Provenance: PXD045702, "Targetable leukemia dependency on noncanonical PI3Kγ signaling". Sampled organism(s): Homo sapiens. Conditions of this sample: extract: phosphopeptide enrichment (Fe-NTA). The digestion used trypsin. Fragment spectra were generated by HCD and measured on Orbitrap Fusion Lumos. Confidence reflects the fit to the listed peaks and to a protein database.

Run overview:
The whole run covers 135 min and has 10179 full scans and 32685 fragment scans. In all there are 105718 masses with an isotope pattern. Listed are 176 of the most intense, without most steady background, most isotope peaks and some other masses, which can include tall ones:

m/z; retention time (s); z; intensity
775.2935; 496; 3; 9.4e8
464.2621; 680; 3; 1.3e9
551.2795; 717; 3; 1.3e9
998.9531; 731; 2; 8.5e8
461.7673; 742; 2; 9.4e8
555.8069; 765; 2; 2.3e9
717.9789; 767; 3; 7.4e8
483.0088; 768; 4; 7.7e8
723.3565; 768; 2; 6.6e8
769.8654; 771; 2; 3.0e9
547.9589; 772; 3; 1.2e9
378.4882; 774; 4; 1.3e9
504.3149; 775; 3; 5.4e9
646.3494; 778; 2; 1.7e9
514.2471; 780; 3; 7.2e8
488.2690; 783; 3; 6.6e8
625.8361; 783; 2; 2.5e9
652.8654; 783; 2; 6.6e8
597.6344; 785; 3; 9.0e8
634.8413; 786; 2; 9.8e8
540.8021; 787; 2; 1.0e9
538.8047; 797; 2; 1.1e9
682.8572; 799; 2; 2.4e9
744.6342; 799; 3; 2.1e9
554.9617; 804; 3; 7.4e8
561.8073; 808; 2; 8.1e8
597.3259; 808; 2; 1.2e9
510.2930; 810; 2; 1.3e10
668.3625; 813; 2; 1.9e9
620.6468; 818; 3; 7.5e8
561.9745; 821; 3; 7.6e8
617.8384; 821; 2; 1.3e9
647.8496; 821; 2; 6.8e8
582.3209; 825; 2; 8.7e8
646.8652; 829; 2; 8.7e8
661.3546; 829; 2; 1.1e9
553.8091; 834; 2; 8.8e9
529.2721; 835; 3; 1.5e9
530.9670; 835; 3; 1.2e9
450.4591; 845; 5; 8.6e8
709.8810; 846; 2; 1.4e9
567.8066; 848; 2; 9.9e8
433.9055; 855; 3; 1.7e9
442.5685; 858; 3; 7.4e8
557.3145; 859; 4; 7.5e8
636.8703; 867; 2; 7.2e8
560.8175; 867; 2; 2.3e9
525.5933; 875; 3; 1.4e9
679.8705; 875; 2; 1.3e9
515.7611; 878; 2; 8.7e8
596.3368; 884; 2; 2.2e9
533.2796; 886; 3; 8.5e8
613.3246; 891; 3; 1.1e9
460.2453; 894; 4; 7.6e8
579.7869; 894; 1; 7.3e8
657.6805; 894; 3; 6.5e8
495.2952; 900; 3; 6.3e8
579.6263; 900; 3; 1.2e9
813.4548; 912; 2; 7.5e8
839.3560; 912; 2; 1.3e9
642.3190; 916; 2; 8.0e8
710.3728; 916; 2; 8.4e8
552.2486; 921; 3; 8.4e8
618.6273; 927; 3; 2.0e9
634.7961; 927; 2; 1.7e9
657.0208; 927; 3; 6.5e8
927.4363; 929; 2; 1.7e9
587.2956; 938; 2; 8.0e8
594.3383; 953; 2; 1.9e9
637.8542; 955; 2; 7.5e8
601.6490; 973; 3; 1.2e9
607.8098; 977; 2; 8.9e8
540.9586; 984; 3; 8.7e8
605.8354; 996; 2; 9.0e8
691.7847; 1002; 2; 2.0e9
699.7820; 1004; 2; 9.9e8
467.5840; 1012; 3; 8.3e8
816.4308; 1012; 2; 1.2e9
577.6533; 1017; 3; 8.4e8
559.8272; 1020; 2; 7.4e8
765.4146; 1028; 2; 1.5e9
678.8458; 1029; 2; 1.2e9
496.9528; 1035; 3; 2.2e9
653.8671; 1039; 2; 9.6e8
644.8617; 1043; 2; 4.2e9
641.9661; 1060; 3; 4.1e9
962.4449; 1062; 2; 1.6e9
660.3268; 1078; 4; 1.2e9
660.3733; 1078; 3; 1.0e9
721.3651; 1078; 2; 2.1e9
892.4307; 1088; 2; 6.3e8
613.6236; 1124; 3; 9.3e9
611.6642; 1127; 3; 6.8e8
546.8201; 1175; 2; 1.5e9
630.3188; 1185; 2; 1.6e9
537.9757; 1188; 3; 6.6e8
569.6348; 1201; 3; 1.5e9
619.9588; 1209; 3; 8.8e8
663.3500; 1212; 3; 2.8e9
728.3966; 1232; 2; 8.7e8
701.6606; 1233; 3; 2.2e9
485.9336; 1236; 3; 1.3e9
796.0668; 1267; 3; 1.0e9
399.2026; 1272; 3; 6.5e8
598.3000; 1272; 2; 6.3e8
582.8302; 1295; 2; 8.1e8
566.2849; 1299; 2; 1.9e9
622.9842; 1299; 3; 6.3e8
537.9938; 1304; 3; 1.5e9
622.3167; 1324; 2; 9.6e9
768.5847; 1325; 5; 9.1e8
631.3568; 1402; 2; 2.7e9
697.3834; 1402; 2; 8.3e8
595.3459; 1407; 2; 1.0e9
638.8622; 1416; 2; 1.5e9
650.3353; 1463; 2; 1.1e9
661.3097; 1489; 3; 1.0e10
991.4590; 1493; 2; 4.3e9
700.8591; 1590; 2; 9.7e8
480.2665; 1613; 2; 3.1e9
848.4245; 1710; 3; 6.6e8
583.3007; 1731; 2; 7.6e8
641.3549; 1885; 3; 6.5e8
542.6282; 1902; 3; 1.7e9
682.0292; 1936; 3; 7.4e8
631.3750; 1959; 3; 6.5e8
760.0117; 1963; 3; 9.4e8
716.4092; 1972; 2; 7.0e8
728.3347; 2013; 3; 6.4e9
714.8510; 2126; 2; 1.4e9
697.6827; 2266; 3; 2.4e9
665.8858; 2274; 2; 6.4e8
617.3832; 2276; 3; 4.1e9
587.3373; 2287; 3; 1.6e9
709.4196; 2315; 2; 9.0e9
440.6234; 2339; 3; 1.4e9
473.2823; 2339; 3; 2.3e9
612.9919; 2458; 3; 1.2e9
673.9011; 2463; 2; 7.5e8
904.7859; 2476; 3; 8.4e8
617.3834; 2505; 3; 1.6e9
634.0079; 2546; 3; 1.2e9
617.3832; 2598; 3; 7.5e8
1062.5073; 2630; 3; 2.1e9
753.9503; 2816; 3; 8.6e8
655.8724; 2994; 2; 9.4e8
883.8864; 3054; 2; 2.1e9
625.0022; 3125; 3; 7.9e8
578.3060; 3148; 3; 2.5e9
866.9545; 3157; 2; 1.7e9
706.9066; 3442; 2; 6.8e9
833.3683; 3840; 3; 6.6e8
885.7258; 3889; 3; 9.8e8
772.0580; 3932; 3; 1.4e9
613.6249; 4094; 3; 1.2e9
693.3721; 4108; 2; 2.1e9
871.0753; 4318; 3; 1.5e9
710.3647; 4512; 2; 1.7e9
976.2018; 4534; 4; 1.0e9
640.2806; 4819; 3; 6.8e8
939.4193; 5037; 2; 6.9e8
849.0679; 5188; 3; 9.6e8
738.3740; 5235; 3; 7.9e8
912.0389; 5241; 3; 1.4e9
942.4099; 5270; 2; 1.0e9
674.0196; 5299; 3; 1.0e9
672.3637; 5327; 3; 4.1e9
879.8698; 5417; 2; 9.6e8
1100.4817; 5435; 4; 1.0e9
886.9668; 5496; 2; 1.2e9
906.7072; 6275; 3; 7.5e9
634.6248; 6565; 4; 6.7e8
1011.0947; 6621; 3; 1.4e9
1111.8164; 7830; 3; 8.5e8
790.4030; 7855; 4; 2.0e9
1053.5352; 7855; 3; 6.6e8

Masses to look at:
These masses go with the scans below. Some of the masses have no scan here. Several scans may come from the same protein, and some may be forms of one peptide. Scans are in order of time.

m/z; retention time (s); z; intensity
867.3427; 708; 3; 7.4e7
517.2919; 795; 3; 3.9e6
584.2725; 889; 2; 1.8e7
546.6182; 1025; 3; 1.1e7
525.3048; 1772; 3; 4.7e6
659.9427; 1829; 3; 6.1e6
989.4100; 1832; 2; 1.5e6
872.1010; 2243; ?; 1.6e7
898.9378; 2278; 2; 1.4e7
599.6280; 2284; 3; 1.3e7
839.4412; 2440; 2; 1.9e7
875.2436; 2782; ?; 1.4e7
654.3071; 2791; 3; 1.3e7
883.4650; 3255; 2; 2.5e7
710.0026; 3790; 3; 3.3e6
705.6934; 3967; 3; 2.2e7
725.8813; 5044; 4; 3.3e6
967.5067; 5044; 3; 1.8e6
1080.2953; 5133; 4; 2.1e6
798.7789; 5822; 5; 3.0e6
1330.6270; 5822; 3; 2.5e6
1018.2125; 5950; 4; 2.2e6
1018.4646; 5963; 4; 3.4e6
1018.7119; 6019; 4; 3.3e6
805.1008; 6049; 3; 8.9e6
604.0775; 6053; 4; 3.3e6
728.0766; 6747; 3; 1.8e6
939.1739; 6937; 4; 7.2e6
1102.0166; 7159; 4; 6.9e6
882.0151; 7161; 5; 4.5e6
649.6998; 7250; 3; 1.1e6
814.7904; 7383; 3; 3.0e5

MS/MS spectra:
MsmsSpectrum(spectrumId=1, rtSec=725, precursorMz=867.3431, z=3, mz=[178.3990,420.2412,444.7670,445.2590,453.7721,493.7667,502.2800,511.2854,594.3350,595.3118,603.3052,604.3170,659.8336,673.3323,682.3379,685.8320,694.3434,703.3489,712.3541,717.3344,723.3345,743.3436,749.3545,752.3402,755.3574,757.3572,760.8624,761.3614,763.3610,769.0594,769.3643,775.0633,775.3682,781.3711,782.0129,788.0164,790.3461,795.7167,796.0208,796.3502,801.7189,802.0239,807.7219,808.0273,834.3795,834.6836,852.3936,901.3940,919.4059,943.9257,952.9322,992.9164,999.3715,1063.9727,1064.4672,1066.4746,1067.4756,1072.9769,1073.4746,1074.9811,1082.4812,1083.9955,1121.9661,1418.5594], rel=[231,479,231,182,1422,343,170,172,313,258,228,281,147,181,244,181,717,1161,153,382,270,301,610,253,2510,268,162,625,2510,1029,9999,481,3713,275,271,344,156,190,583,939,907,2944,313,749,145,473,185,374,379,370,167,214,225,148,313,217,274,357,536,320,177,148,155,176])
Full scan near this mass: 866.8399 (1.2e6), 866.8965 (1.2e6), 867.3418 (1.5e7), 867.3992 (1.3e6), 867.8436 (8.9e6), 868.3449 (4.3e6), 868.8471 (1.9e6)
Fragment annotation:
mz,ion
594.3350,y6
453.7721,y8++
511.2854,y9++
604.3170,y11++
752.3402,y13++
420.2412,b1
445.2590,y8-NH3++
502.2800,y9-H2O++
595.3118,y11-H2O++
659.8336,y12-H2O++
703.3489,y13-H3PO4++
760.8624,y14-H3PO4++
603.3052,b3-H3PO4
999.3715,b6-H3PO4
834.6836,p-H3PO4+++
Ranked matches:
#1 [TMTpro]-DNS[Phospho]NS[Phospho]DS[Phospho]EGEDRRPAGPPR - highly likely, 95%

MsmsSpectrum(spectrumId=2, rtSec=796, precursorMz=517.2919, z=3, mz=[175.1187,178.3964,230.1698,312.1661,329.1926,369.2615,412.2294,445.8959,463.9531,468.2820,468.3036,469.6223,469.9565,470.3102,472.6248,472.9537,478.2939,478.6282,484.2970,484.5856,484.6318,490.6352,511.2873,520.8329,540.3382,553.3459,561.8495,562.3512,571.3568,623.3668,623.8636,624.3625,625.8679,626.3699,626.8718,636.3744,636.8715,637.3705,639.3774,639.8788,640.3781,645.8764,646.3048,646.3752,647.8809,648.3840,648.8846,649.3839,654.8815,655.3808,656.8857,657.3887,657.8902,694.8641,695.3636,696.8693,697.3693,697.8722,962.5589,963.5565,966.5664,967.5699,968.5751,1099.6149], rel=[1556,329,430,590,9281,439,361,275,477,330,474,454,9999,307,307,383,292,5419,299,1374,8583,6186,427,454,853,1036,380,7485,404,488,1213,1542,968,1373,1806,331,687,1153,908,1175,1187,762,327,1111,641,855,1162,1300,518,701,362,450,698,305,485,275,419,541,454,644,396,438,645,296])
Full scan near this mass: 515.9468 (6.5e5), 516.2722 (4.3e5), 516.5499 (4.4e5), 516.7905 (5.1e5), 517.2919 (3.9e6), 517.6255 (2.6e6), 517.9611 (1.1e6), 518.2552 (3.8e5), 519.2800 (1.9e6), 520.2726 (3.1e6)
Fragment annotation:
mz,ion
175.1187,y1
329.1926,y3
369.2615,b1++
470.3102,b3++
520.8329,b4++
312.1661,y3-NH3
412.2294,y4-H3PO4
562.3512,b5-H3PO4++
484.6318,p-H3PO4+++
511.2873,p-H2O+++
Ranked matches:
#1 [TMTpro]-K[TMTpro]TTTT[Phospho]PGR - highly likely, 95%

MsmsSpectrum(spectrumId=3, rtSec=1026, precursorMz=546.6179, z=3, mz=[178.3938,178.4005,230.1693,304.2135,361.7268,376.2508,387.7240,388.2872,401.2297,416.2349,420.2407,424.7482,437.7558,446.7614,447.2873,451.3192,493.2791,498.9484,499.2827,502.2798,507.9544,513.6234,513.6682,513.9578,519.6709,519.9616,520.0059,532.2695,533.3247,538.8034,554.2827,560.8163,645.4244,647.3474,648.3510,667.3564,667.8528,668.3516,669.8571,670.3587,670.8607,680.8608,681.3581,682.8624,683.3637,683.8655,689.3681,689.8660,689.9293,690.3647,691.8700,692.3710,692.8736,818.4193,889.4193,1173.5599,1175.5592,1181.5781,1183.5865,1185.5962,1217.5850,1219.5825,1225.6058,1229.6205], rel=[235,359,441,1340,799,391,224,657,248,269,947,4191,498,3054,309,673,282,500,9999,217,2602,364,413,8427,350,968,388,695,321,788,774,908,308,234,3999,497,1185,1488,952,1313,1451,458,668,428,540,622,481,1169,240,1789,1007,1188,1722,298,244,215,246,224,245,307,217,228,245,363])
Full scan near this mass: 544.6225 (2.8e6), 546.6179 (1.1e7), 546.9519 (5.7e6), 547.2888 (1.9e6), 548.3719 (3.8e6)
Fragment annotation:
mz,ion
451.3192,y1
304.2135,y2++
361.7268,y3++
420.2407,b1
533.3247,b2
648.3510,b3
446.7614,y5-H3PO4++
560.8163,y7-H3PO4++
818.4193,b5-H3PO4
513.9578,p-H3PO4+++
Ranked matches:
#1 [TMTpro]-DLDTS[Phospho]DRK[TMTpro] - more likely than not, 70%
#2 [TMTpro]-DLDT[Phospho]SDRK[TMTpro] - less likely, 10%
#3 something else - less likely, 20%
The doubt is over which residue is modified.

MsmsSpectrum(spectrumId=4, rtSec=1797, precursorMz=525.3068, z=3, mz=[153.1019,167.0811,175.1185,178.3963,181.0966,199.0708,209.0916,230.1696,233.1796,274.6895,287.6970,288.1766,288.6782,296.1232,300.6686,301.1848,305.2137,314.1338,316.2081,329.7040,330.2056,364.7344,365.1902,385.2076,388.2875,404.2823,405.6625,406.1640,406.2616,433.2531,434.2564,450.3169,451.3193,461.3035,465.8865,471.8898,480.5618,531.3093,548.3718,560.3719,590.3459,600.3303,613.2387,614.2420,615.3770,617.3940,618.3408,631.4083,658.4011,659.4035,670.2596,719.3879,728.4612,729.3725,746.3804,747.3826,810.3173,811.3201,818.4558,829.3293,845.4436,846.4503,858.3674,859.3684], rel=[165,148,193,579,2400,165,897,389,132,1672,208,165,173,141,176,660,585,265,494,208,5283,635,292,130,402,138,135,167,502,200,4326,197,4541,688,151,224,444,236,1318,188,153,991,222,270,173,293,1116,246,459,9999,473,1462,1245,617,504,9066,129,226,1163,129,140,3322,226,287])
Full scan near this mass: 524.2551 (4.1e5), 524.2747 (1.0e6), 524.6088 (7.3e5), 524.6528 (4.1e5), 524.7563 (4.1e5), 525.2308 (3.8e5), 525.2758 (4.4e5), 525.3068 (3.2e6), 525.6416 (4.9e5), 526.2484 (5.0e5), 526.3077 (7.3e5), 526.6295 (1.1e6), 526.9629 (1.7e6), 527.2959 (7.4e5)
Fragment annotation:
mz,ion
451.3193,y1
548.3718,y2
274.6895,y2++
631.4083,y3
316.2081,y3++
728.4612,y4
364.7344,y4++
434.2564,b1
531.3093,b2
618.3408,b3
747.3826,b4
846.4503,b5
600.3303,b3-H2O
729.3725,b4-H2O
406.2616,a1
590.3459,a3
719.3879,a4
818.4558,a5
153.1019,internal PT[Dehydrated]-CO
181.0966,internal PT[Dehydrated]
296.1232,internal PSE-H2O
314.1338,internal PSE
305.2137,cleaved tag
Ranked matches:
#1 [TMTpro]-EPSEVPT[Dehydrated]PK[TMTpro] - highly likely, 90%

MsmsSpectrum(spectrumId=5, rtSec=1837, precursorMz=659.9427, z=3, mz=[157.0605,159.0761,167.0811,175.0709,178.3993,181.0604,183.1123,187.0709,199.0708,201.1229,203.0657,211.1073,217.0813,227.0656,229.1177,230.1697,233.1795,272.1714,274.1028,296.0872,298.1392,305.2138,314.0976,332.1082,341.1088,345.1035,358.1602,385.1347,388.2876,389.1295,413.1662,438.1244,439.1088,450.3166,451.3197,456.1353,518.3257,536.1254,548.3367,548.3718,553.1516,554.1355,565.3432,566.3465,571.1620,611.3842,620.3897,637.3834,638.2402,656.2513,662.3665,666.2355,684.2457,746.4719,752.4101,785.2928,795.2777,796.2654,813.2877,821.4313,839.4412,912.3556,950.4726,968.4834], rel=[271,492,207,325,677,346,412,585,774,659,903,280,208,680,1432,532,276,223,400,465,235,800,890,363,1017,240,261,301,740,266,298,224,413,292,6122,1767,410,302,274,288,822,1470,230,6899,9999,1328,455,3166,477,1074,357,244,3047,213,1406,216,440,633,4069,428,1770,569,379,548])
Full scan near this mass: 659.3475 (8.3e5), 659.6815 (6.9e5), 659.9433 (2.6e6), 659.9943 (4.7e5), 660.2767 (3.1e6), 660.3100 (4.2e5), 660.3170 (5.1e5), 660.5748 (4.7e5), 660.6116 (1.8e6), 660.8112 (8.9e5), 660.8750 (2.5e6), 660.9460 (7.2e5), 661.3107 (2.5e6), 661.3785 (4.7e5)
Fragment annotation:
mz,ion
451.3197,y1
566.3465,y2
637.3834,y3
752.4101,y4
839.4412,y5
968.4834,y6
548.3367,y2-H2O
821.4313,y5-H2O
950.4726,y6-H2O
227.0656,b2-H3PO4
341.1088,b3-H3PO4
456.1353,b4-H3PO4
571.1620,b5-H3PO4
684.2457,b6-H3PO4
813.2877,b7-H3PO4
912.3556,b8-H3PO4
159.0761,internal DA-CO
175.0709,internal SD-CO
187.0709,internal DA
199.0708,internal ES-H2O
201.1229,internal DI-CO
203.0657,internal SD
217.0813,internal ES
229.1177,internal DI
274.1028,internal SDA
314.0976,internal ESD-H2O
332.1082,internal ESD
345.1035,internal DND
358.1602,internal DIE
389.1295,internal SDAD
305.2138,cleaved tag
Ranked matches:
#1 [Acetyl]-S[Phospho]DNDDIEVESDADK[TMTpro] - almost certain, 99%

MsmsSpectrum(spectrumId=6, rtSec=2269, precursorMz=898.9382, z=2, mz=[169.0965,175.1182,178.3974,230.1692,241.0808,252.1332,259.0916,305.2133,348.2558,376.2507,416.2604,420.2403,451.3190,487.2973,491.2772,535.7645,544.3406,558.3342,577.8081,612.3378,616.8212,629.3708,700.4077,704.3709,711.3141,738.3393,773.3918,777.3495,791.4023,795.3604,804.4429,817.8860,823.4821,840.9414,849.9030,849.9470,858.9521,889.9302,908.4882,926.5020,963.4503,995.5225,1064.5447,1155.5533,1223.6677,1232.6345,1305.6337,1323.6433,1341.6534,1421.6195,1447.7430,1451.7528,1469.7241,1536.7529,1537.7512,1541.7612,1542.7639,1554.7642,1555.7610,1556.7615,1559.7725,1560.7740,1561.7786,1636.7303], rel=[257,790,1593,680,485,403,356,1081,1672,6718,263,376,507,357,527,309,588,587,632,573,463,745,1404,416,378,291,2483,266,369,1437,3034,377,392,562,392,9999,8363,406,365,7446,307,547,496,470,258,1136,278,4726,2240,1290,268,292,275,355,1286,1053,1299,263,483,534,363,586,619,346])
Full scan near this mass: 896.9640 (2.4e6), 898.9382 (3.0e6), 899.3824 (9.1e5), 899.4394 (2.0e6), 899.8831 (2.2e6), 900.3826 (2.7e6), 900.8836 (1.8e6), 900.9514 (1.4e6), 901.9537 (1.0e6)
Fragment annotation:
mz,ion
175.1182,y1
416.2604,y3
487.2973,y4
558.3342,y5
629.3708,y6
700.4077,y7
926.5020,y9
1421.6195,y13
711.3141,y13++
376.2507,b1
544.3406,b3
704.3709,b4
908.4882,y9-H2O
995.5225,y10-H3PO4
1155.5533,y11-H3PO4
1323.6433,y13-H3PO4
773.3918,b5-H3PO4
348.2558,a1
849.9470,p-H3PO4++
889.9302,p-H2O++
169.0965,internal PA
305.2133,cleaved tag
Ranked matches:
#1 [TMTpro]-APAC[Carbamidomethyl]S[Phospho]PEAAAAQLR - almost certain, 99%

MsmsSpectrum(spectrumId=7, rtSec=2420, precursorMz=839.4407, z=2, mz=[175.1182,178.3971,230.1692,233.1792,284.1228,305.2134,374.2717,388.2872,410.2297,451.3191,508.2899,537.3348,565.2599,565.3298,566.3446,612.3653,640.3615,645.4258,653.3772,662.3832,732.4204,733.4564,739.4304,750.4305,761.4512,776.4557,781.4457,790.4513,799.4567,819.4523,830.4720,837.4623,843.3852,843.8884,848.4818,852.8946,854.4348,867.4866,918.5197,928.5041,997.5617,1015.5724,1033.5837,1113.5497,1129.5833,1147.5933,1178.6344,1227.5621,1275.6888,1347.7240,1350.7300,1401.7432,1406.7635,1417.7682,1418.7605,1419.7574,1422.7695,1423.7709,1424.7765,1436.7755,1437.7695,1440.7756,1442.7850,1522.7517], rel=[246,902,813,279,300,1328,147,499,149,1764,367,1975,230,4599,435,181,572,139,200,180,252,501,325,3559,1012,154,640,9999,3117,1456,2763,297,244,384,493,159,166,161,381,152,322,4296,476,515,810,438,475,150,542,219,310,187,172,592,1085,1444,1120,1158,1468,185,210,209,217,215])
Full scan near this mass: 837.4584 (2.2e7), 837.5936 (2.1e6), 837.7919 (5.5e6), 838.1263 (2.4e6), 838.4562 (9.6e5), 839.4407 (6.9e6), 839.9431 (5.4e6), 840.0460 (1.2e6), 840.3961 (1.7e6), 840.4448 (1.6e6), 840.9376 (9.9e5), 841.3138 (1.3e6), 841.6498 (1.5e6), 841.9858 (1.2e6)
Fragment annotation:
mz,ion
451.3191,y1
566.3446,y2
653.3772,y3
750.4305,y4
1113.5497,y7
565.3298,b2
662.3832,b3
761.4512,b4
1227.5621,b8
732.4204,y4-H2O
819.4523,y5-H3PO4
410.2297,y5-H3PO4++
918.5197,y6-H3PO4
1015.5724,y7-H3PO4
508.2899,y7-H3PO4++
1178.6344,y8-H3PO4
830.4720,b5-H3PO4
1129.5833,b8-H3PO4
374.2717,a1
537.3348,a2
733.4564,a4
790.4513,p-H3PO4++
305.2134,cleaved tag
Ranked matches:
#1 [TMTpro]-PYPVS[Phospho]PSDK[TMTpro] - almost certain, 99%

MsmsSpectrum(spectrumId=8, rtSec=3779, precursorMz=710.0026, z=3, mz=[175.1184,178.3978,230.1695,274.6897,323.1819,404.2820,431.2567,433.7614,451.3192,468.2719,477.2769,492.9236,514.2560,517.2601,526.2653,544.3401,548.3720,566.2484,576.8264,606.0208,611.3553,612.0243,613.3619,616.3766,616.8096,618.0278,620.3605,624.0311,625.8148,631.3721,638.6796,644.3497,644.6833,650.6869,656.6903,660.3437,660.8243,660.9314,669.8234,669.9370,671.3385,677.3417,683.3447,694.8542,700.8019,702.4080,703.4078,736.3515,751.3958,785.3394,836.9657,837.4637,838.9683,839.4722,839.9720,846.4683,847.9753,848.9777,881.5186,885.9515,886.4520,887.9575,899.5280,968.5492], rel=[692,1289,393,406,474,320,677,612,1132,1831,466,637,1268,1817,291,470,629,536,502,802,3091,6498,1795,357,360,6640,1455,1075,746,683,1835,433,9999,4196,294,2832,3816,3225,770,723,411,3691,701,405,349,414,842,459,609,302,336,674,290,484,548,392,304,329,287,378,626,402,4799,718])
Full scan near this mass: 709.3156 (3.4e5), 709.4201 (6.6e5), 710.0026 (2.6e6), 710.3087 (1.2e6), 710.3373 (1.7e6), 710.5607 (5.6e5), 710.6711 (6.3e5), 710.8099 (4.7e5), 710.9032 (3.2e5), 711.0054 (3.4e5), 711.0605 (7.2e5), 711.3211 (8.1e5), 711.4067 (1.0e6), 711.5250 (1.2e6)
Fragment annotation:
mz,ion
175.1184,y1
616.3766,y5
703.4078,y6
899.5280,y8
660.3437,y11++
881.5186,y8-H2O
968.5492,y9-H3PO4
611.3553,y11-H3PO4++
694.8542,y12-H3PO4++
751.3958,y13-H3PO4++
431.2567,b2-H3PO4
544.3401,b3-H3PO4
566.2484,b7-H3PO4++
677.3417,p-H3PO4+++
Ranked matches:
#1 [TMTpro]-GS[Phospho]LS[Phospho]PRS[Phospho]PVSSLQIR - highly likely, 95%

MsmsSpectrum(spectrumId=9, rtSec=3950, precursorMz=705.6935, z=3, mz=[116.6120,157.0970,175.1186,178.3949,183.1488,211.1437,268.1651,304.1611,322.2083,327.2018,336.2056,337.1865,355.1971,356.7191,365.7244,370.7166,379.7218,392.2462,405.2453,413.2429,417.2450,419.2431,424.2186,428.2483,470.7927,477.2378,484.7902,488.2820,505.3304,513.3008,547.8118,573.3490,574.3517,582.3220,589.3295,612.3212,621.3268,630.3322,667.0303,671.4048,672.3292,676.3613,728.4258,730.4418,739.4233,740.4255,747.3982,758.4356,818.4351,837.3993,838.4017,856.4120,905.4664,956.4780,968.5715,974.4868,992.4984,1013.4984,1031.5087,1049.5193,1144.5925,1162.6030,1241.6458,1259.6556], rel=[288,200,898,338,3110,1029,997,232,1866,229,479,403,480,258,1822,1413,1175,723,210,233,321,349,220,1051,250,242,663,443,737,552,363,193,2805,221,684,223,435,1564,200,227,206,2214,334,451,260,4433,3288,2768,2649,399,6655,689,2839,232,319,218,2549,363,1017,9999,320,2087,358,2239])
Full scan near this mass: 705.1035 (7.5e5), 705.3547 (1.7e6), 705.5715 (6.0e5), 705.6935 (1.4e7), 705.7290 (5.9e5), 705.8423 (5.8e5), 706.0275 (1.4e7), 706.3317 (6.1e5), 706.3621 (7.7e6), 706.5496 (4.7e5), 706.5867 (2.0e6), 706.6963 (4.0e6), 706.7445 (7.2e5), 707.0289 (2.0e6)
Fragment annotation:
mz,ion
175.1186,y1
304.1611,y2
417.2450,y3
488.2820,y4
589.3295,y5
676.3613,y6
747.3982,y7
818.4351,y8
905.4664,y9
992.4984,y10
1049.5193,y11
1162.6030,y12
1259.6556,y13
630.3322,y13++
392.2462,b1
505.3304,b2
672.3292,b3
856.4120,b5
974.4868,y10-H2O
1031.5087,y11-H2O
1144.5925,y12-H2O
1241.6458,y13-H2O
621.3268,y13-H2O++
574.3517,b3-H3PO4
671.4048,b4-H3PO4
758.4356,b5-H3PO4
838.4017,b5-H2O
968.5715,b7-H3PO4
183.1488,internal PL-CO
211.1437,internal PL
268.1651,internal PLG
355.1971,internal SPLG
Ranked matches:
#1 [TMTpro]-SLS[Phospho]PSPLGSSAASTALER - almost certain, 99%

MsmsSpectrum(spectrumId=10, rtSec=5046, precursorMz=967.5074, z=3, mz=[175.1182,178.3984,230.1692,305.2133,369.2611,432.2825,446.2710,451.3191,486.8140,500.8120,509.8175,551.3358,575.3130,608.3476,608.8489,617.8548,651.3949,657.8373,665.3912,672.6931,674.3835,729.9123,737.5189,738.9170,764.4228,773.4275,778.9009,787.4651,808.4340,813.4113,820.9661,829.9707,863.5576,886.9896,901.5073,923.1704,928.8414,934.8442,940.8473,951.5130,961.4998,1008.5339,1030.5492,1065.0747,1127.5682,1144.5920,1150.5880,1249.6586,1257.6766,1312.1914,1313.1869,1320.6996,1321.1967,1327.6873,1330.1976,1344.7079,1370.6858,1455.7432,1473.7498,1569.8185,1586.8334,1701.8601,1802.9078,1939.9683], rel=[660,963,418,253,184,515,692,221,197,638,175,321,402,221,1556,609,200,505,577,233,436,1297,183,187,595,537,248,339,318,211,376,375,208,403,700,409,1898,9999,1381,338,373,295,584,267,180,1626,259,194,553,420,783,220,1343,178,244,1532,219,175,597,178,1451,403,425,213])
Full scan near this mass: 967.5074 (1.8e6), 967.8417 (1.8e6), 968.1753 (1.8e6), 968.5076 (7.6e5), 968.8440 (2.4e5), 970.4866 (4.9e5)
Fragment annotation:
mz,ion
175.1182,y1
446.2710,y4
575.3130,y5
674.3835,y6
787.4651,y7
901.5073,y8
1030.5492,y9
1144.5920,y10
1257.6766,y11
1344.7079,y12
1473.7498,y13
1586.8334,y14
1701.8601,y15
1802.9078,y16
1939.9683,y17
737.5189,b1
369.2611,b1++
657.8373,b6++
778.9009,b8++
1127.5682,y10-NH3
1327.6873,y12-NH3
1455.7432,y13-H2O
1569.8185,y14-NH3
863.5576,b3-H3PO4
432.2825,b3-H3PO4++
500.8120,b4-H3PO4++
551.3358,b5-H3PO4++
608.8489,b6-H3PO4++
665.3912,b7-H3PO4++
729.9123,b8-H3PO4++
773.4275,b9-H3PO4++
813.4113,b9-H2O++
829.9707,b10-H3PO4++
886.9896,b11-H3PO4++
951.5130,b12-H3PO4++
1008.5339,b13-H3PO4++
1065.0747,b14-H3PO4++
934.8442,p-H3PO4+++
961.4998,p-H2O+++
305.2133,cleaved tag
Ranked matches:
#1 [TMTpro]-K[TMTpro]GS[Phospho]HTDLESINENLVESALR - almost certain, 99%

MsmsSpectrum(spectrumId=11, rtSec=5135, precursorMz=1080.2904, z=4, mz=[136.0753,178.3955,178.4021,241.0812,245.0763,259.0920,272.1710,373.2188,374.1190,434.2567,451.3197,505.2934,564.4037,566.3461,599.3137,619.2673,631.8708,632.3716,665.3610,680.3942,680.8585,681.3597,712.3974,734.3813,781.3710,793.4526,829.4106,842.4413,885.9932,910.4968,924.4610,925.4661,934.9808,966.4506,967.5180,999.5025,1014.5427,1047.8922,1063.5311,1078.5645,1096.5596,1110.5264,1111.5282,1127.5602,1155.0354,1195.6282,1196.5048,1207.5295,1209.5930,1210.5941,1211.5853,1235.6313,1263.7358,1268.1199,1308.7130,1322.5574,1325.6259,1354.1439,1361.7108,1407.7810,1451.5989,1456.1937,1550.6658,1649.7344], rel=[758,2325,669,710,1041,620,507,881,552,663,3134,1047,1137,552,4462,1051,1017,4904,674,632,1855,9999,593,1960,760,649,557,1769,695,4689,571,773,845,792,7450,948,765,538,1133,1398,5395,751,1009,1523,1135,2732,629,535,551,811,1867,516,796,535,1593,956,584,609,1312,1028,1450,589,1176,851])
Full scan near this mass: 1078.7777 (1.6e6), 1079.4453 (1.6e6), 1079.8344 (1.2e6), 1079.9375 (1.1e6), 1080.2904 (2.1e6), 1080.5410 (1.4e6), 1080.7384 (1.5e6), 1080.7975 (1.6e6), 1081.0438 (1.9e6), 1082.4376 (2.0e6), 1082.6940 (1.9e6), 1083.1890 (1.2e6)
Fragment annotation:
mz,ion
272.1710,y2
373.2188,y3
599.3137,y5
712.3974,y6
910.4968,y8
967.5180,y9
1096.5596,y10
1195.6282,y11
1308.7130,y12
1407.7810,y13
665.3610,b3
1361.7108,b6
681.3597,b6++
842.4413,b9++
934.9808,b11++
999.5025,b12++
1063.5311,b13++
1127.5602,b14++
1456.1937,b20++
734.3813,b4-H3PO4
1263.7358,b6-H3PO4
632.3716,b6-H3PO4++
793.4526,b9-H3PO4++
885.9932,b11-H3PO4++
1014.5427,b13-H3PO4++
1211.5853,b16-NH3++
1235.6313,b17-H3PO4++
245.0763,internal ED
374.1190,internal EDE
Ranked matches:
#1 [TMTpro]-SC[Carbamidomethyl]LS[Phospho]PK[TMTpro]PPQGQEQQGQEDEVVLVEGPTLPETPR - almost certain, 98%

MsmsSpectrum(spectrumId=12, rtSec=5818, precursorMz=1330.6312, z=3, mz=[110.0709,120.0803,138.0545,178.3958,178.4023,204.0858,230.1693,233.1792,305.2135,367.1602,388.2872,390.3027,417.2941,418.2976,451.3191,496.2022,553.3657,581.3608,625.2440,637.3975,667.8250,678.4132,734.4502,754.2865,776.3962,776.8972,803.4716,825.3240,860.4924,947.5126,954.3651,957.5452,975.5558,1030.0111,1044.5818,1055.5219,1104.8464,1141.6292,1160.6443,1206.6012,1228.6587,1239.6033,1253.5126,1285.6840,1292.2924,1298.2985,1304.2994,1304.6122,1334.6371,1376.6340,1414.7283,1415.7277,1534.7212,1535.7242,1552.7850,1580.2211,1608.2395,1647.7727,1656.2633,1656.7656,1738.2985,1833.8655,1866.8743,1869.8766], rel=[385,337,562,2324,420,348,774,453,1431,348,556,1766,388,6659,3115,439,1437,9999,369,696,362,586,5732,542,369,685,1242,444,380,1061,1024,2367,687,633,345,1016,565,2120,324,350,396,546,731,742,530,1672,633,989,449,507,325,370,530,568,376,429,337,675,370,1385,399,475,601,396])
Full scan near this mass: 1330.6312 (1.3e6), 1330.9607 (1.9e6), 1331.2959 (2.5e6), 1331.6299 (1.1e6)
Fragment annotation:
mz,ion
451.3191,y1
637.3975,y2
734.4502,y3
1055.5219,y6
1239.6033,y8
418.2976,b1
581.3608,b2
678.4132,b3
947.5126,b6
1334.6371,b9
1534.7212,b11
1833.8655,b14
803.4716,y4-H3PO4
860.4924,y5-H3PO4
957.5452,y6-H3PO4
1044.5818,y7-H3PO4
1141.6292,y8-H3PO4
1228.6587,y9-H3PO4
1285.6840,y10-H3PO4
1414.7283,y11-H3PO4
776.3962,y12-H3PO4++
1030.0111,y17-H3PO4++
1656.2633,y29-H3PO4++
390.3027,a1
553.3657,a2
367.1602,internal PPGD
496.2022,internal PPGDE
625.2440,internal PPGDEE
110.0709,H immonium
305.2135,cleaved tag
776.8972,y12-H3PO4++ M+1
1415.7277,y11-H3PO4 M+1
1535.7242,b11 M+1
1656.7656,y29-H3PO4++ M+1
Ranked matches:
#1 [TMTpro]-LYPPGDEEEAELADSSGLYHEGSPSPGS[Phospho]PWK[TMTpro] - almost certain, 98%

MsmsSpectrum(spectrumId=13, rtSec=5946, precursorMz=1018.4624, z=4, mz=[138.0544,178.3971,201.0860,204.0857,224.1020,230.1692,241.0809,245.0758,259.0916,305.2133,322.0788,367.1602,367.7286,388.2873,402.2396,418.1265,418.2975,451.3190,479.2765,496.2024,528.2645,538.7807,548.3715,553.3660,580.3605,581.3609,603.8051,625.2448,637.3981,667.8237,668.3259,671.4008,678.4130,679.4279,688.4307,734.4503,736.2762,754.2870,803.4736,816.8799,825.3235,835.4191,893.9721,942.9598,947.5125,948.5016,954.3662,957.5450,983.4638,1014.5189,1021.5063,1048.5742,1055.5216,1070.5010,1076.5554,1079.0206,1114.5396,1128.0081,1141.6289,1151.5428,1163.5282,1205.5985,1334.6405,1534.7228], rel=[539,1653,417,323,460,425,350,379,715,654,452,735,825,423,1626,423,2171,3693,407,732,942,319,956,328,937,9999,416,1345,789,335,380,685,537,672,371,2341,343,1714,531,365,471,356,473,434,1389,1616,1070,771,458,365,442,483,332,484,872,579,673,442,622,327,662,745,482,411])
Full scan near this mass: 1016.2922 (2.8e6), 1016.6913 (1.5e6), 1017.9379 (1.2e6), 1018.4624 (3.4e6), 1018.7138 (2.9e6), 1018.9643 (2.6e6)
Fragment annotation:
mz,ion
451.3190,y1
637.3981,y2
734.4503,y3
367.7286,y3++
1055.5216,y6
528.2645,y6++
418.2975,b1
581.3609,b2
678.4130,b3
947.5125,b6
1076.5554,b7
1205.5985,b8
1334.6405,b9
1534.7228,b11
803.4736,y4-H3PO4
402.2396,y4-H3PO4++
957.5450,y6-H3PO4
479.2765,y6-H3PO4++
1141.6289,y8-H3PO4
553.3660,a2
201.0860,internal EA
241.0809,internal EE-H2O
245.0758,internal DE
259.0916,internal EE
322.0788,internal GS[Phospho]P
367.1602,internal PPGD
496.2024,internal PPGDE
625.2448,internal PPGDEE
305.2133,cleaved tag
Ranked matches:
#1 [TMTpro]-LYPPGDEEEAELADSSGLYHEGS[Phospho]PSPGS[Phospho]PWK[TMTpro] as its M+1 isotope - about even, 60%
#2 [TMTpro]-LYPPGDEEEAELADS[Phospho]SGLYHEGSPSPGS[Phospho]PWK[TMTpro] as its M+1 isotope - less likely, 10%
#3 [TMTpro]-LYPPGDEEEAELADSS[Phospho]GLYHEGSPSPGS[Phospho]PWK[TMTpro] as its M+1 isotope - less likely, 10%
#4 something else - less likely, 20%
The doubt is over which residue is modified.

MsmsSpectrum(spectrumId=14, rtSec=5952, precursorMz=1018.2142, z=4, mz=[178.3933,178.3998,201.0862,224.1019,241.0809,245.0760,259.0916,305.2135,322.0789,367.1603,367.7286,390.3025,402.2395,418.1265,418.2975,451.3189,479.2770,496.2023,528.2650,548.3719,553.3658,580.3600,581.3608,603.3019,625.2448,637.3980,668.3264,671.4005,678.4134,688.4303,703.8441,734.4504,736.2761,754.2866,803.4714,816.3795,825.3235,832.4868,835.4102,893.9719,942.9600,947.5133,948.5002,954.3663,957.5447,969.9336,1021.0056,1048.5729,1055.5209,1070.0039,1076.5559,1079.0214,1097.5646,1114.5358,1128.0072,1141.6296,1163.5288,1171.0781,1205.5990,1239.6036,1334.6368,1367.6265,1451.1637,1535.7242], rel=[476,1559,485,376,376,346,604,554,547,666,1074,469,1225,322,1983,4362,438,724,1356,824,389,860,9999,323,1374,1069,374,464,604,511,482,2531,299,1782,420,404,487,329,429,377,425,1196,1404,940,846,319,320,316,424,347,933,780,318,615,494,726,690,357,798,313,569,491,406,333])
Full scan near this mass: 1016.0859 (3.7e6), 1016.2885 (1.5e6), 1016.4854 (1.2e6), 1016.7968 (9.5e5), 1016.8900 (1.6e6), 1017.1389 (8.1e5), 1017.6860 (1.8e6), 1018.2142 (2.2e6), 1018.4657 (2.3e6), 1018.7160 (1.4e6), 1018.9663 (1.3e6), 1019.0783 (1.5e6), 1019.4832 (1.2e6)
Compared with scan 12, the neutral mass is about 79.96 Da heavier. Shared peaks include scan 12's b3, b6, b9, y1, y2, y3, y6 and y8.
Fragment annotation:
mz,ion
451.3189,y1
637.3980,y2
734.4504,y3
367.7286,y3++
1055.5209,y6
528.2650,y6++
1239.6036,y8
418.2975,b1
581.3608,b2
678.4134,b3
832.4868,b5
947.5133,b6
1076.5559,b7
1205.5990,b8
1334.6368,b9
803.4714,y4-H3PO4
402.2395,y4-H3PO4++
957.5447,y6-H3PO4
479.2770,y6-H3PO4++
1141.6296,y8-H3PO4
816.3795,y12-H3PO4++
1070.0039,y17-H3PO4++
390.3025,a1
553.3658,a2
201.0862,internal EA
241.0809,internal EE-H2O
245.0760,internal DE
259.0916,internal EE
322.0789,internal GS[Phospho]P
367.1603,internal PPGD
496.2023,internal PPGDE
625.2448,internal PPGDEE
305.2135,cleaved tag
Ranked matches:
#1 [TMTpro]-LYPPGDEEEAELADSSGLYHEGS[Phospho]PSPGS[Phospho]PWK[TMTpro] - highly likely, 95%

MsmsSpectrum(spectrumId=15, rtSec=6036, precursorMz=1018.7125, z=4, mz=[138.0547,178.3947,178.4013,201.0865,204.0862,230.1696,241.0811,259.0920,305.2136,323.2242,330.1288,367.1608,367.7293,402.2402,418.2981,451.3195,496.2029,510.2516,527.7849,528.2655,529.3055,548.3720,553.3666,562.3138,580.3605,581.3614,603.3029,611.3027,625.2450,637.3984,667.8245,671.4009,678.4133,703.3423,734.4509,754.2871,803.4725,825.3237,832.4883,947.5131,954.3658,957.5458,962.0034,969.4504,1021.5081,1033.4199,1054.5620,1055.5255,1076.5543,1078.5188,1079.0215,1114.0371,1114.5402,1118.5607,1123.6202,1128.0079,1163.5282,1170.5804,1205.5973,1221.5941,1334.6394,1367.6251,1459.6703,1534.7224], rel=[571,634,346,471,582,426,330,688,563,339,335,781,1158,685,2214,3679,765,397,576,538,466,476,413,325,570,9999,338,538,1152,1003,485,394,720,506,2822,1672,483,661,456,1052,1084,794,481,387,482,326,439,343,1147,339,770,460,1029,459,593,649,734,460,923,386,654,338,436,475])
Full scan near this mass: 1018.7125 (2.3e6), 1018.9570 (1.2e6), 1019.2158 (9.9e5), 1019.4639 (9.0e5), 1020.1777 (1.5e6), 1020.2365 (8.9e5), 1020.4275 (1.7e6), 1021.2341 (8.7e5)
Fragment annotation:
mz,ion
451.3195,y1
637.3984,y2
734.4509,y3
367.7293,y3++
1055.5255,y6
528.2655,y6++
418.2981,b1
581.3614,b2
678.4133,b3
832.4883,b5
947.5131,b6
1076.5543,b7
1205.5973,b8
1334.6394,b9
1534.7224,b11
803.4725,y4-H3PO4
402.2402,y4-H3PO4++
957.5458,y6-H3PO4
1221.5941,y8-H3PO4
611.3027,y8-H3PO4++
553.3666,a2
201.0865,internal EA
241.0811,internal EE-H2O
259.0920,internal EE
330.1288,internal EEA
367.1608,internal PPGD
496.2029,internal PPGDE
625.2450,internal PPGDEE
305.2136,cleaved tag
Ranked matches:
#1 [TMTpro]-LYPPGDEEEAELADSSGLYHEGSPS[Phospho]PGS[Phospho]PWK[TMTpro] as its M+2 isotope - highly likely, 90%
#2 [TMTpro]-LYPPGDEEEAELADSSGLYHEGS[Phospho]PSPGS[Phospho]PWK[TMTpro] as its M+2 isotope - less likely, 5%
The doubt is over which residue is modified.

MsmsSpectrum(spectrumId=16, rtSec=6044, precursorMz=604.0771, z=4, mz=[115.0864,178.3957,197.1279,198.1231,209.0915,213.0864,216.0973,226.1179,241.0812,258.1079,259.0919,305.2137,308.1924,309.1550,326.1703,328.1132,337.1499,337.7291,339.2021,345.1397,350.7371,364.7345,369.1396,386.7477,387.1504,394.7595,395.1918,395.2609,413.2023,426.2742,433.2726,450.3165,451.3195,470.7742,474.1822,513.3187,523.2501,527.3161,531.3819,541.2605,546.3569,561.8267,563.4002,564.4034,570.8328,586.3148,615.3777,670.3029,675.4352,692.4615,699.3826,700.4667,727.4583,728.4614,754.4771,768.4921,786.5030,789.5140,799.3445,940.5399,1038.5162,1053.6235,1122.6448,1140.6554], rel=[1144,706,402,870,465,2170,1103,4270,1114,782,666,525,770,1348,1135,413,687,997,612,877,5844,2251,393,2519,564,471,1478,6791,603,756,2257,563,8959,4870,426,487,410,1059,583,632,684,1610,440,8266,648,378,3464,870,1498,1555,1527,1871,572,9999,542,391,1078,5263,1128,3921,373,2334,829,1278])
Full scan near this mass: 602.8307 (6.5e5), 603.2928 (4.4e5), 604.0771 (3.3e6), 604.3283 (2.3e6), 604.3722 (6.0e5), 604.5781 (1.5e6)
Fragment annotation:
mz,ion
451.3195,y1
564.4034,y2
692.4615,y3
789.5140,y4
395.2609,y4++
433.2726,b1
546.3569,b2
1038.5162,b6
675.4352,y3-NH3
386.7477,y4-NH3++
615.3777,b3-H3PO4
728.4614,b4-H3PO4
940.5399,b6-H3PO4
1053.6235,b7-H3PO4
1140.6554,b8-H3PO4
198.1231,internal PQ-CO
213.0864,internal PD
216.0973,internal SQ
226.1179,internal PQ
241.0812,internal EE-H2O
258.1079,internal QE
259.0919,internal EE
326.1703,internal LPD
339.2021,internal PQL
345.1397,internal SQE
369.1396,internal QEE-H2O
387.1504,internal QEE
413.2023,internal PDLS
474.1822,internal SQEE
541.2605,internal PDLSQ
670.3029,internal PDLSQE
305.2137,cleaved tag
Ranked matches:
#1 [TMTpro]-QIS[Phospho]LPDLSQEEPQLK[TMTpro] - almost certain, 99%

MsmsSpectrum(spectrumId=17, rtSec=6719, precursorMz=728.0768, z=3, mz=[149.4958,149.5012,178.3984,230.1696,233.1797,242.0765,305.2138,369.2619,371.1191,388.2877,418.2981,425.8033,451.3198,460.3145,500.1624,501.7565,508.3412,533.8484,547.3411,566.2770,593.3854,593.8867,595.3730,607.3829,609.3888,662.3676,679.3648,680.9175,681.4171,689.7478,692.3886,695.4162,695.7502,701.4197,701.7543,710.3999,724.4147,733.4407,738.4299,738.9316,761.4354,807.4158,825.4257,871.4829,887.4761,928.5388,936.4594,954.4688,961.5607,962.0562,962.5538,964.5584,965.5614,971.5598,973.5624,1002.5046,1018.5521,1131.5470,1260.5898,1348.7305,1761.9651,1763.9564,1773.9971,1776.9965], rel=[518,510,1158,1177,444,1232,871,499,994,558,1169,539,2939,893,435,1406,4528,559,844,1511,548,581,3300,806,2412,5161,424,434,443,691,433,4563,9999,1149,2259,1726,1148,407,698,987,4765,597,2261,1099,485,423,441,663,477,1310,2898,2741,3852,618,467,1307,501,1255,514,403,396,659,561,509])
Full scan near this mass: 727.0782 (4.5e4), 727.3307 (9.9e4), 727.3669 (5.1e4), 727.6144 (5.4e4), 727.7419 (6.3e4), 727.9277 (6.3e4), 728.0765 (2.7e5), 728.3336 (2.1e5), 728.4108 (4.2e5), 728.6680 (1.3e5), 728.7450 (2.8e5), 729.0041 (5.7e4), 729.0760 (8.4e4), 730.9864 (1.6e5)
Fragment annotation:
mz,ion
451.3198,y1
609.3888,y3
724.4147,y4
871.4829,y5
1018.5521,y6
369.2619,b1++
425.8033,b2++
460.3145,b3-H3PO4++
533.8484,b4-H3PO4++
607.3829,b5-H3PO4++
680.9175,b6-H3PO4++
738.4299,b7-H3PO4++
807.4158,b8-NH3++
695.4162,p-H3PO4+++
305.2138,cleaved tag
681.4171,b6-H3PO4++ M+1
695.7502,p-H3PO4+++ M+1
738.9316,b7-H3PO4++ M+1
Ranked matches:
#1 [TMTpro]-K[TMTpro]LS[Phospho]FFFDGTK[TMTpro] - highly likely, 95%

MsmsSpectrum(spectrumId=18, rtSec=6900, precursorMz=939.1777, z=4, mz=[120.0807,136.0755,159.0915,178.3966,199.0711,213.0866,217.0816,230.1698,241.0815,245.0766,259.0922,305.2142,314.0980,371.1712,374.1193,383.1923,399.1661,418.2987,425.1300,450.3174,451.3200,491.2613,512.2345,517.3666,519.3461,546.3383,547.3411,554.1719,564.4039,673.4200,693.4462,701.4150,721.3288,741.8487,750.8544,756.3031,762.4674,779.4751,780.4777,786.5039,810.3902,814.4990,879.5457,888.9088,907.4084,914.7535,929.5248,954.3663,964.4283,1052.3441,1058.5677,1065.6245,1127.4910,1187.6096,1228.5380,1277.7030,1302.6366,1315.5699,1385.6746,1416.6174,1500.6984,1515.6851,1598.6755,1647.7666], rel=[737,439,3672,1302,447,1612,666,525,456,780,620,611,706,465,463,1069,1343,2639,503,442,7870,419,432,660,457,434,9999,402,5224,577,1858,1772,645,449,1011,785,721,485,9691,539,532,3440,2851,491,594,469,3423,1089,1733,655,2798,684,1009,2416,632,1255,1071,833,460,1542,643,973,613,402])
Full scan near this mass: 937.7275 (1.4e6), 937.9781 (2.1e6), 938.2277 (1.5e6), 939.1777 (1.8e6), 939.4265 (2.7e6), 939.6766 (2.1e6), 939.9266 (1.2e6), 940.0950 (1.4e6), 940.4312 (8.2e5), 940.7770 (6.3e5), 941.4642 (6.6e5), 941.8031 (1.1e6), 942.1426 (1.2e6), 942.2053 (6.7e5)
Fragment annotation:
mz,ion
451.3200,y1
564.4039,y2
693.4462,y3
780.4777,y4
879.5457,y5
1065.6245,y6
1277.7030,y8
418.2987,b1
547.3411,b2
701.4150,b4
814.4990,b5
929.5248,b6
1058.5677,b7
1187.6096,b8
1302.6366,b9
1598.6755,b11
762.4674,y4-H2O
1385.6746,b10-H3PO4
1500.6984,b11-H3PO4
1647.7666,b12-H3PO4
519.3461,a2
673.4200,a4
786.5039,a5
199.0711,internal SE-H2O
213.0866,internal PD
217.0816,internal SE
241.0815,internal EE-H2O
245.0766,internal DE
259.0922,internal EE
374.1193,internal DEE
383.1923,internal PGLD
399.1661,internal PDW
512.2345,internal PGLDE
120.0807,F immonium
159.0915,W immonium
305.2142,cleaved tag
Ranked matches:
#1 [TMTpro]-LEPGLDEEDT[Phospho]DFEEEDDNPDWVSELK[TMTpro] - almost certain, 99%

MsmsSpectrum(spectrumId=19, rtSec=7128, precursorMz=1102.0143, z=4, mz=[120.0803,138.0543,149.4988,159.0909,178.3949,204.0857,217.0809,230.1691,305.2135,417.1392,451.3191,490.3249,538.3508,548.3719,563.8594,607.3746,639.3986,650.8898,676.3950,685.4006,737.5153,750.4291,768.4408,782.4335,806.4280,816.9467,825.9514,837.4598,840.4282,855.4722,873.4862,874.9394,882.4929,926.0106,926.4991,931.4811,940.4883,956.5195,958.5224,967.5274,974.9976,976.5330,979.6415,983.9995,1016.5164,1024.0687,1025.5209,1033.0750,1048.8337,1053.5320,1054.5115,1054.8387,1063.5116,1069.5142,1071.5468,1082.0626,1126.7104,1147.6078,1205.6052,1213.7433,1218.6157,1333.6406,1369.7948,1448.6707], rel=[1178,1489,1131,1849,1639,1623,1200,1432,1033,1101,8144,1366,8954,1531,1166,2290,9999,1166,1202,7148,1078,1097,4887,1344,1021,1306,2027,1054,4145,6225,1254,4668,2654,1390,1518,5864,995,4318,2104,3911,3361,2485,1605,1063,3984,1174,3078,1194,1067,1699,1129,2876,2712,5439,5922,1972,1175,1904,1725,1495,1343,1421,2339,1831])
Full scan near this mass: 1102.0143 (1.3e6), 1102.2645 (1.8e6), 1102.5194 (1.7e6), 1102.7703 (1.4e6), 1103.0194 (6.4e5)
Fragment annotation:
mz,ion
451.3191,y1
538.3508,y2
639.3986,y3
768.4408,y4
855.4722,y5
956.5195,y6
1071.5468,y7
1218.6157,y8
1333.6406,y9
1448.6707,y10
737.5153,b1
979.6415,b3
490.3249,b3++
1126.7104,b4
563.8594,b4++
1213.7433,b5
607.3746,b5++
650.8898,b6++
840.4282,b9++
940.4883,b11++
983.9995,b12++
1205.6052,b16++
750.4291,y4-H2O
837.4598,y5-H2O
1053.5320,y7-H2O
1054.5115,y7-NH3
1369.7948,b7-H3PO4
685.4006,b7-H3PO4++
874.9394,b10-H2O++
931.4811,b11-H2O++
974.9976,b12-H2O++
1025.5209,b13-H2O++
1082.0626,b14-H2O++
217.0809,internal DT
417.1392,internal DWD
120.0803,F immonium
159.0909,W immonium
305.2135,cleaved tag
Ranked matches:
#1 [TMTpro]-K[TMTpro]LEFSSS[Phospho]PDSLSTINDWDDMDDFDTSETSK[TMTpro] - highly likely, 95%
#2 [TMTpro]-K[TMTpro]LEFSS[Phospho]SPDSLSTINDWDDMDDFDTSETSK[TMTpro] - less likely, 5%
The doubt is over which residue is modified.

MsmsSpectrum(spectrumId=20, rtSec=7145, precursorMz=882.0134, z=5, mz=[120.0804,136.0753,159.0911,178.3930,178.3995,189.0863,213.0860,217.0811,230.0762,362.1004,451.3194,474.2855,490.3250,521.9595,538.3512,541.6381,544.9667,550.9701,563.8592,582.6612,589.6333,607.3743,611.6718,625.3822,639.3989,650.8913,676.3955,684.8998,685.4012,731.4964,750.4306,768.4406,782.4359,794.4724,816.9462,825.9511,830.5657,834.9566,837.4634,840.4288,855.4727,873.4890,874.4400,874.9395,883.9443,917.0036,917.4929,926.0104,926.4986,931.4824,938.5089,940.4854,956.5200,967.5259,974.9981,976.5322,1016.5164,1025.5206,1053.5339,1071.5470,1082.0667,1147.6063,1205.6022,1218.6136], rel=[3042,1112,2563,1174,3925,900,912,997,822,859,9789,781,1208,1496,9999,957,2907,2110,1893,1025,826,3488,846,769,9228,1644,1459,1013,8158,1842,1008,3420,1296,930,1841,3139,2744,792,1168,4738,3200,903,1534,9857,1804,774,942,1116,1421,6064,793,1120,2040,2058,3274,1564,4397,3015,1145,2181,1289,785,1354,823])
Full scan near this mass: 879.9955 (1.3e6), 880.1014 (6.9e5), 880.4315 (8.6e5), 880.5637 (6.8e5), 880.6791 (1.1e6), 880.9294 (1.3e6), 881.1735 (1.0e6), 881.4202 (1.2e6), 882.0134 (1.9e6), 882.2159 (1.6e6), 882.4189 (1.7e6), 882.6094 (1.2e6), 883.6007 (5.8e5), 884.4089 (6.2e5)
Fragment annotation:
mz,ion
451.3194,y1
538.3512,y2
639.3989,y3
768.4406,y4
855.4727,y5
956.5200,y6
1071.5470,y7
1218.6136,y8
490.3250,b3++
563.8592,b4++
607.3743,b5++
650.8913,b6++
840.4288,b9++
883.9443,b10++
940.4854,b11++
1205.6022,b16++
750.4306,y4-H2O
837.4634,y5-H2O
938.5089,y6-H2O
1053.5339,y7-H2O
685.4012,b7-H3PO4++
834.9566,b10-H3PO4++
874.9395,b10-H2O++
931.4824,b11-H2O++
974.9981,b12-H2O++
1025.5206,b13-H2O++
1082.0667,b14-H2O++
189.0863,internal ST
213.0860,internal PD
217.0811,internal DT
230.0762,internal ND
362.1004,internal DDM
120.0804,F immonium
159.0911,W immonium
Ranked matches:
#1 [TMTpro]-K[TMTpro]LEFSSS[Phospho]PDSLSTINDWDDMDDFDTSETSK[TMTpro] as its M+1 isotope - highly likely, 90%

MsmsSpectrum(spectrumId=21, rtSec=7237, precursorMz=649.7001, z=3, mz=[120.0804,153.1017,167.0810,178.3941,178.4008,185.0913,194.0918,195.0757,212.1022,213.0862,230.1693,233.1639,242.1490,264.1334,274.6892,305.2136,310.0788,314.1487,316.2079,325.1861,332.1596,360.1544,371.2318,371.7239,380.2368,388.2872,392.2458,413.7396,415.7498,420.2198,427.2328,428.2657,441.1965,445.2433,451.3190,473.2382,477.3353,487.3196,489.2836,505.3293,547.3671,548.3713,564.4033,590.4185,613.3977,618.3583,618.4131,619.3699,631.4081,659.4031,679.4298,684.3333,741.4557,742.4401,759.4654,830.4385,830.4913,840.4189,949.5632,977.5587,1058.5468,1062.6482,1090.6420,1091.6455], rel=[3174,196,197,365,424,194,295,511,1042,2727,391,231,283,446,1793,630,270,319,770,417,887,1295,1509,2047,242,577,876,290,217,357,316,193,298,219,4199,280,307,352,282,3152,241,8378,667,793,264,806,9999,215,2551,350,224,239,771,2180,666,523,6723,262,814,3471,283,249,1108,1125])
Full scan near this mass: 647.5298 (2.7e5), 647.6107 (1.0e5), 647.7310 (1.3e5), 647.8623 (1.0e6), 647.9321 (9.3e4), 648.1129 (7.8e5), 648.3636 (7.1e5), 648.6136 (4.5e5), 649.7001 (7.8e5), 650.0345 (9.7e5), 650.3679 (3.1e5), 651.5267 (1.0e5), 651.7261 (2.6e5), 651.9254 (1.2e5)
Fragment annotation:
mz,ion
451.3190,y1
548.3713,y2
274.6892,y2++
392.2458,b1
505.3293,b2
618.4131,b3
830.4913,b5
977.5587,b6
1090.6420,b7
631.4081,y3-H3PO4
316.2079,y3-H3PO4++
759.4654,y4-H3PO4
840.4189,y4-NH3
380.2368,y4-H3PO4++
420.2198,y4-H2O++
487.3196,b2-H2O
477.3353,a2
590.4185,a3
949.5632,a6
1062.6482,a7
185.0913,internal PD-CO
213.0862,internal PD
242.1490,internal LQ
310.0788,internal QT[Phospho]
360.1544,internal PDF
473.2382,internal LPDF
120.0804,F immonium
305.2136,cleaved tag
1091.6455,b7 M+1
Ranked matches:
#1 [TMTpro]-SLLPDFLQT[Phospho]PK[TMTpro] - almost certain, 99%

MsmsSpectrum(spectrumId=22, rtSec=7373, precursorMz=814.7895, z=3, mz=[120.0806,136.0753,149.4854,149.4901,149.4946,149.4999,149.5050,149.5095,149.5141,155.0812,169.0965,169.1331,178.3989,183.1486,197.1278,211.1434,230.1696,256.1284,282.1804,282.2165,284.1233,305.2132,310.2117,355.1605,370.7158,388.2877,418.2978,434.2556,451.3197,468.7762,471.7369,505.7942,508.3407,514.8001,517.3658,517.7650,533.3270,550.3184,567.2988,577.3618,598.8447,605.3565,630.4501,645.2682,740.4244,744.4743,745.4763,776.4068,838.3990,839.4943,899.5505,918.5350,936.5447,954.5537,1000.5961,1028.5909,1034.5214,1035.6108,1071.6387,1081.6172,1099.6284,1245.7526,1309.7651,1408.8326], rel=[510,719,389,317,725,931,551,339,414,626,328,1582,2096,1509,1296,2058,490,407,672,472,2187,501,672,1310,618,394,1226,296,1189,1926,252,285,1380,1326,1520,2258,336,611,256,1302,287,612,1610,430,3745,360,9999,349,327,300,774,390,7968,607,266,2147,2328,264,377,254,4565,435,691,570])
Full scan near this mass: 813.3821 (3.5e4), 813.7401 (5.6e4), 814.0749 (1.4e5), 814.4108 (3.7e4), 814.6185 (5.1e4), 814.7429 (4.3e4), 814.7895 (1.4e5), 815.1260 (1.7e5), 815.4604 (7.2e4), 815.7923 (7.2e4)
Fragment annotation:
mz,ion
451.3197,y1
508.3407,y2
838.3990,y4
1034.5214,y6
517.7650,y6++
567.2988,y7++
418.2978,b1
517.3658,b2
630.4501,b3
745.4763,b4
899.5505,b6
1028.5909,b7
1099.6284,b8
1309.7651,b10
1408.8326,b11
577.3618,y3-H3PO4
740.4244,y4-H3PO4
370.7158,y4-H3PO4++
839.4943,y5-H3PO4
936.5447,y6-H3PO4
468.7762,y6-H3PO4++
1035.6108,y7-H3PO4
1245.7526,y9-H3PO4
1081.6172,b8-H2O
1000.5961,a7
1071.6387,a8
155.0812,internal PG
169.0965,internal AP
169.1331,internal VP-CO
183.1486,internal PL-CO
197.1278,internal VP
211.1434,internal PL
282.1804,internal APL
284.1233,internal PGE
310.2117,internal PLV
355.1605,internal PGEA
136.0753,Y immonium
305.2132,cleaved tag
Ranked matches:
#1 [TMTpro]-LVLDPGEAPLVPVYS[Phospho]GK[TMTpro] - almost certain, 99%

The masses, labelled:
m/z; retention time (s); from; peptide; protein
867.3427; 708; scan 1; [TMTpro]-DNS[Phospho]NS[Phospho]DS[Phospho]EGEDRRPAGPPR; NFATC2IP
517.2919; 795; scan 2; [TMTpro]-K[TMTpro]TTTT[Phospho]PGR; HMGA1
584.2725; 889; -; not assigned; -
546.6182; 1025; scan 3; [TMTpro]-DLDTS[Phospho]DRK[TMTpro] (uncertain); BLM, if the peptide is right
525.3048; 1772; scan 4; [TMTpro]-EPSEVPT[Dehydrated]PK[TMTpro]; HMGA1
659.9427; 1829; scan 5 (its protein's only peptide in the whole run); [Acetyl]-S[Phospho]DNDDIEVESDADK[TMTpro]; MAX (rests on one peptide)
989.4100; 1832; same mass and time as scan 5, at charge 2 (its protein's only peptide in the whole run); [Acetyl]-S[Phospho]DNDDIEVESDADK[TMTpro]; MAX (rests on one peptide)
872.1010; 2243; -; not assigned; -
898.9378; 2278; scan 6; [TMTpro]-APAC[Carbamidomethyl]S[Phospho]PEAAAAQLR; FCHO1
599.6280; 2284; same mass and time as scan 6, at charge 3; [TMTpro]-APAC[Carbamidomethyl]S[Phospho]PEAAAAQLR; FCHO1
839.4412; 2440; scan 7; [TMTpro]-PYPVS[Phospho]PSDK[TMTpro]; IARS1
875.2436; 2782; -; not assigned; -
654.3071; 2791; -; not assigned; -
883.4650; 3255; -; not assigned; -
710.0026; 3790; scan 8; [TMTpro]-GS[Phospho]LS[Phospho]PRS[Phospho]PVSSLQIR; MLLT10
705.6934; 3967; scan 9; [TMTpro]-SLS[Phospho]PSPLGSSAASTALER; FCHO1
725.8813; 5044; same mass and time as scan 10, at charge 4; [TMTpro]-K[TMTpro]GS[Phospho]HTDLESINENLVESALR; NEK3
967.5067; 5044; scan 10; [TMTpro]-K[TMTpro]GS[Phospho]HTDLESINENLVESALR; NEK3
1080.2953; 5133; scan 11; [TMTpro]-SC[Carbamidomethyl]LS[Phospho]PK[TMTpro]PPQGQEQQGQEDEVVLVEGPTLPETPR; NFATC2IP
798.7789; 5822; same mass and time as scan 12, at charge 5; [TMTpro]-LYPPGDEEEAELADSSGLYHEGSPSPGS[Phospho]PWK[TMTpro]; NFATC2IP
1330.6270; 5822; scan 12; [TMTpro]-LYPPGDEEEAELADSSGLYHEGSPSPGS[Phospho]PWK[TMTpro]; NFATC2IP
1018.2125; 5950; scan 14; [TMTpro]-LYPPGDEEEAELADSSGLYHEGS[Phospho]PSPGS[Phospho]PWK[TMTpro]; NFATC2IP
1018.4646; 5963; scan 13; [TMTpro]-LYPPGDEEEAELADSSGLYHEGS[Phospho]PSPGS[Phospho]PWK[TMTpro] as its M+1 isotope (uncertain); NFATC2IP, if the peptide is right
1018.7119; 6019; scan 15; [TMTpro]-LYPPGDEEEAELADSSGLYHEGSPS[Phospho]PGS[Phospho]PWK[TMTpro] as its M+2 isotope (site uncertain); NFATC2IP
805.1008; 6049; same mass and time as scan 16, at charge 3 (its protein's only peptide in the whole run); [TMTpro]-QIS[Phospho]LPDLSQEEPQLK[TMTpro]; MTFR1 (rests on one peptide)
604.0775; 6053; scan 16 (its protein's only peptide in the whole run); [TMTpro]-QIS[Phospho]LPDLSQEEPQLK[TMTpro]; MTFR1 (rests on one peptide)
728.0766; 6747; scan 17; [TMTpro]-K[TMTpro]LS[Phospho]FFFDGTK[TMTpro]; NFATC2IP
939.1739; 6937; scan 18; [TMTpro]-LEPGLDEEDT[Phospho]DFEEEDDNPDWVSELK[TMTpro]; NEK3
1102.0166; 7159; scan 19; [TMTpro]-K[TMTpro]LEFSSS[Phospho]PDSLSTINDWDDMDDFDTSETSK[TMTpro] (site uncertain); BLM
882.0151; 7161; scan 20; [TMTpro]-K[TMTpro]LEFSSS[Phospho]PDSLSTINDWDDMDDFDTSETSK[TMTpro] as its M+1 isotope; BLM
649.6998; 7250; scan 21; [TMTpro]-SLLPDFLQT[Phospho]PK[TMTpro]; BLM
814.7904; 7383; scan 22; [TMTpro]-LVLDPGEAPLVPVYS[Phospho]GK[TMTpro]; NFATC2IP

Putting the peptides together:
- Scans 1, 11, 12, 14, 15, 17 and 22: 5 peptides of NFATC2-interacting protein (NFATC2IP, Q8NCF5). These scans cover residues 86-104, 113-129, 146-176, 231-263 and 388-397 of its 419 residues. Scan 13 may belong here too.
- Scans 2 and 4: 2 peptides of High mobility group protein HMG-I/HMG-Y (HMGA1, P17096). These scans cover residues 47-55 and 74-81 of its 107 residues.
- Scans 6 and 9: 2 peptides of F-BAR domain only protein 1 (FCHO1, O14526). These scans cover residues 368-381 and 583-600 of its 889 residues.
- Scans 10 and 18: 2 peptides of Serine/threonine-protein kinase Nek3 (NEK3, P51956). These scans cover residues 317-336 and 470-495 of its 506 residues.
- Scans 19, 20 and 21: 2 peptides of RecQ-like DNA helicase BLM (BLM, P54132). These scans cover residues 106-116 and 138-167 of its 1417 residues. Scan 3 may belong here too.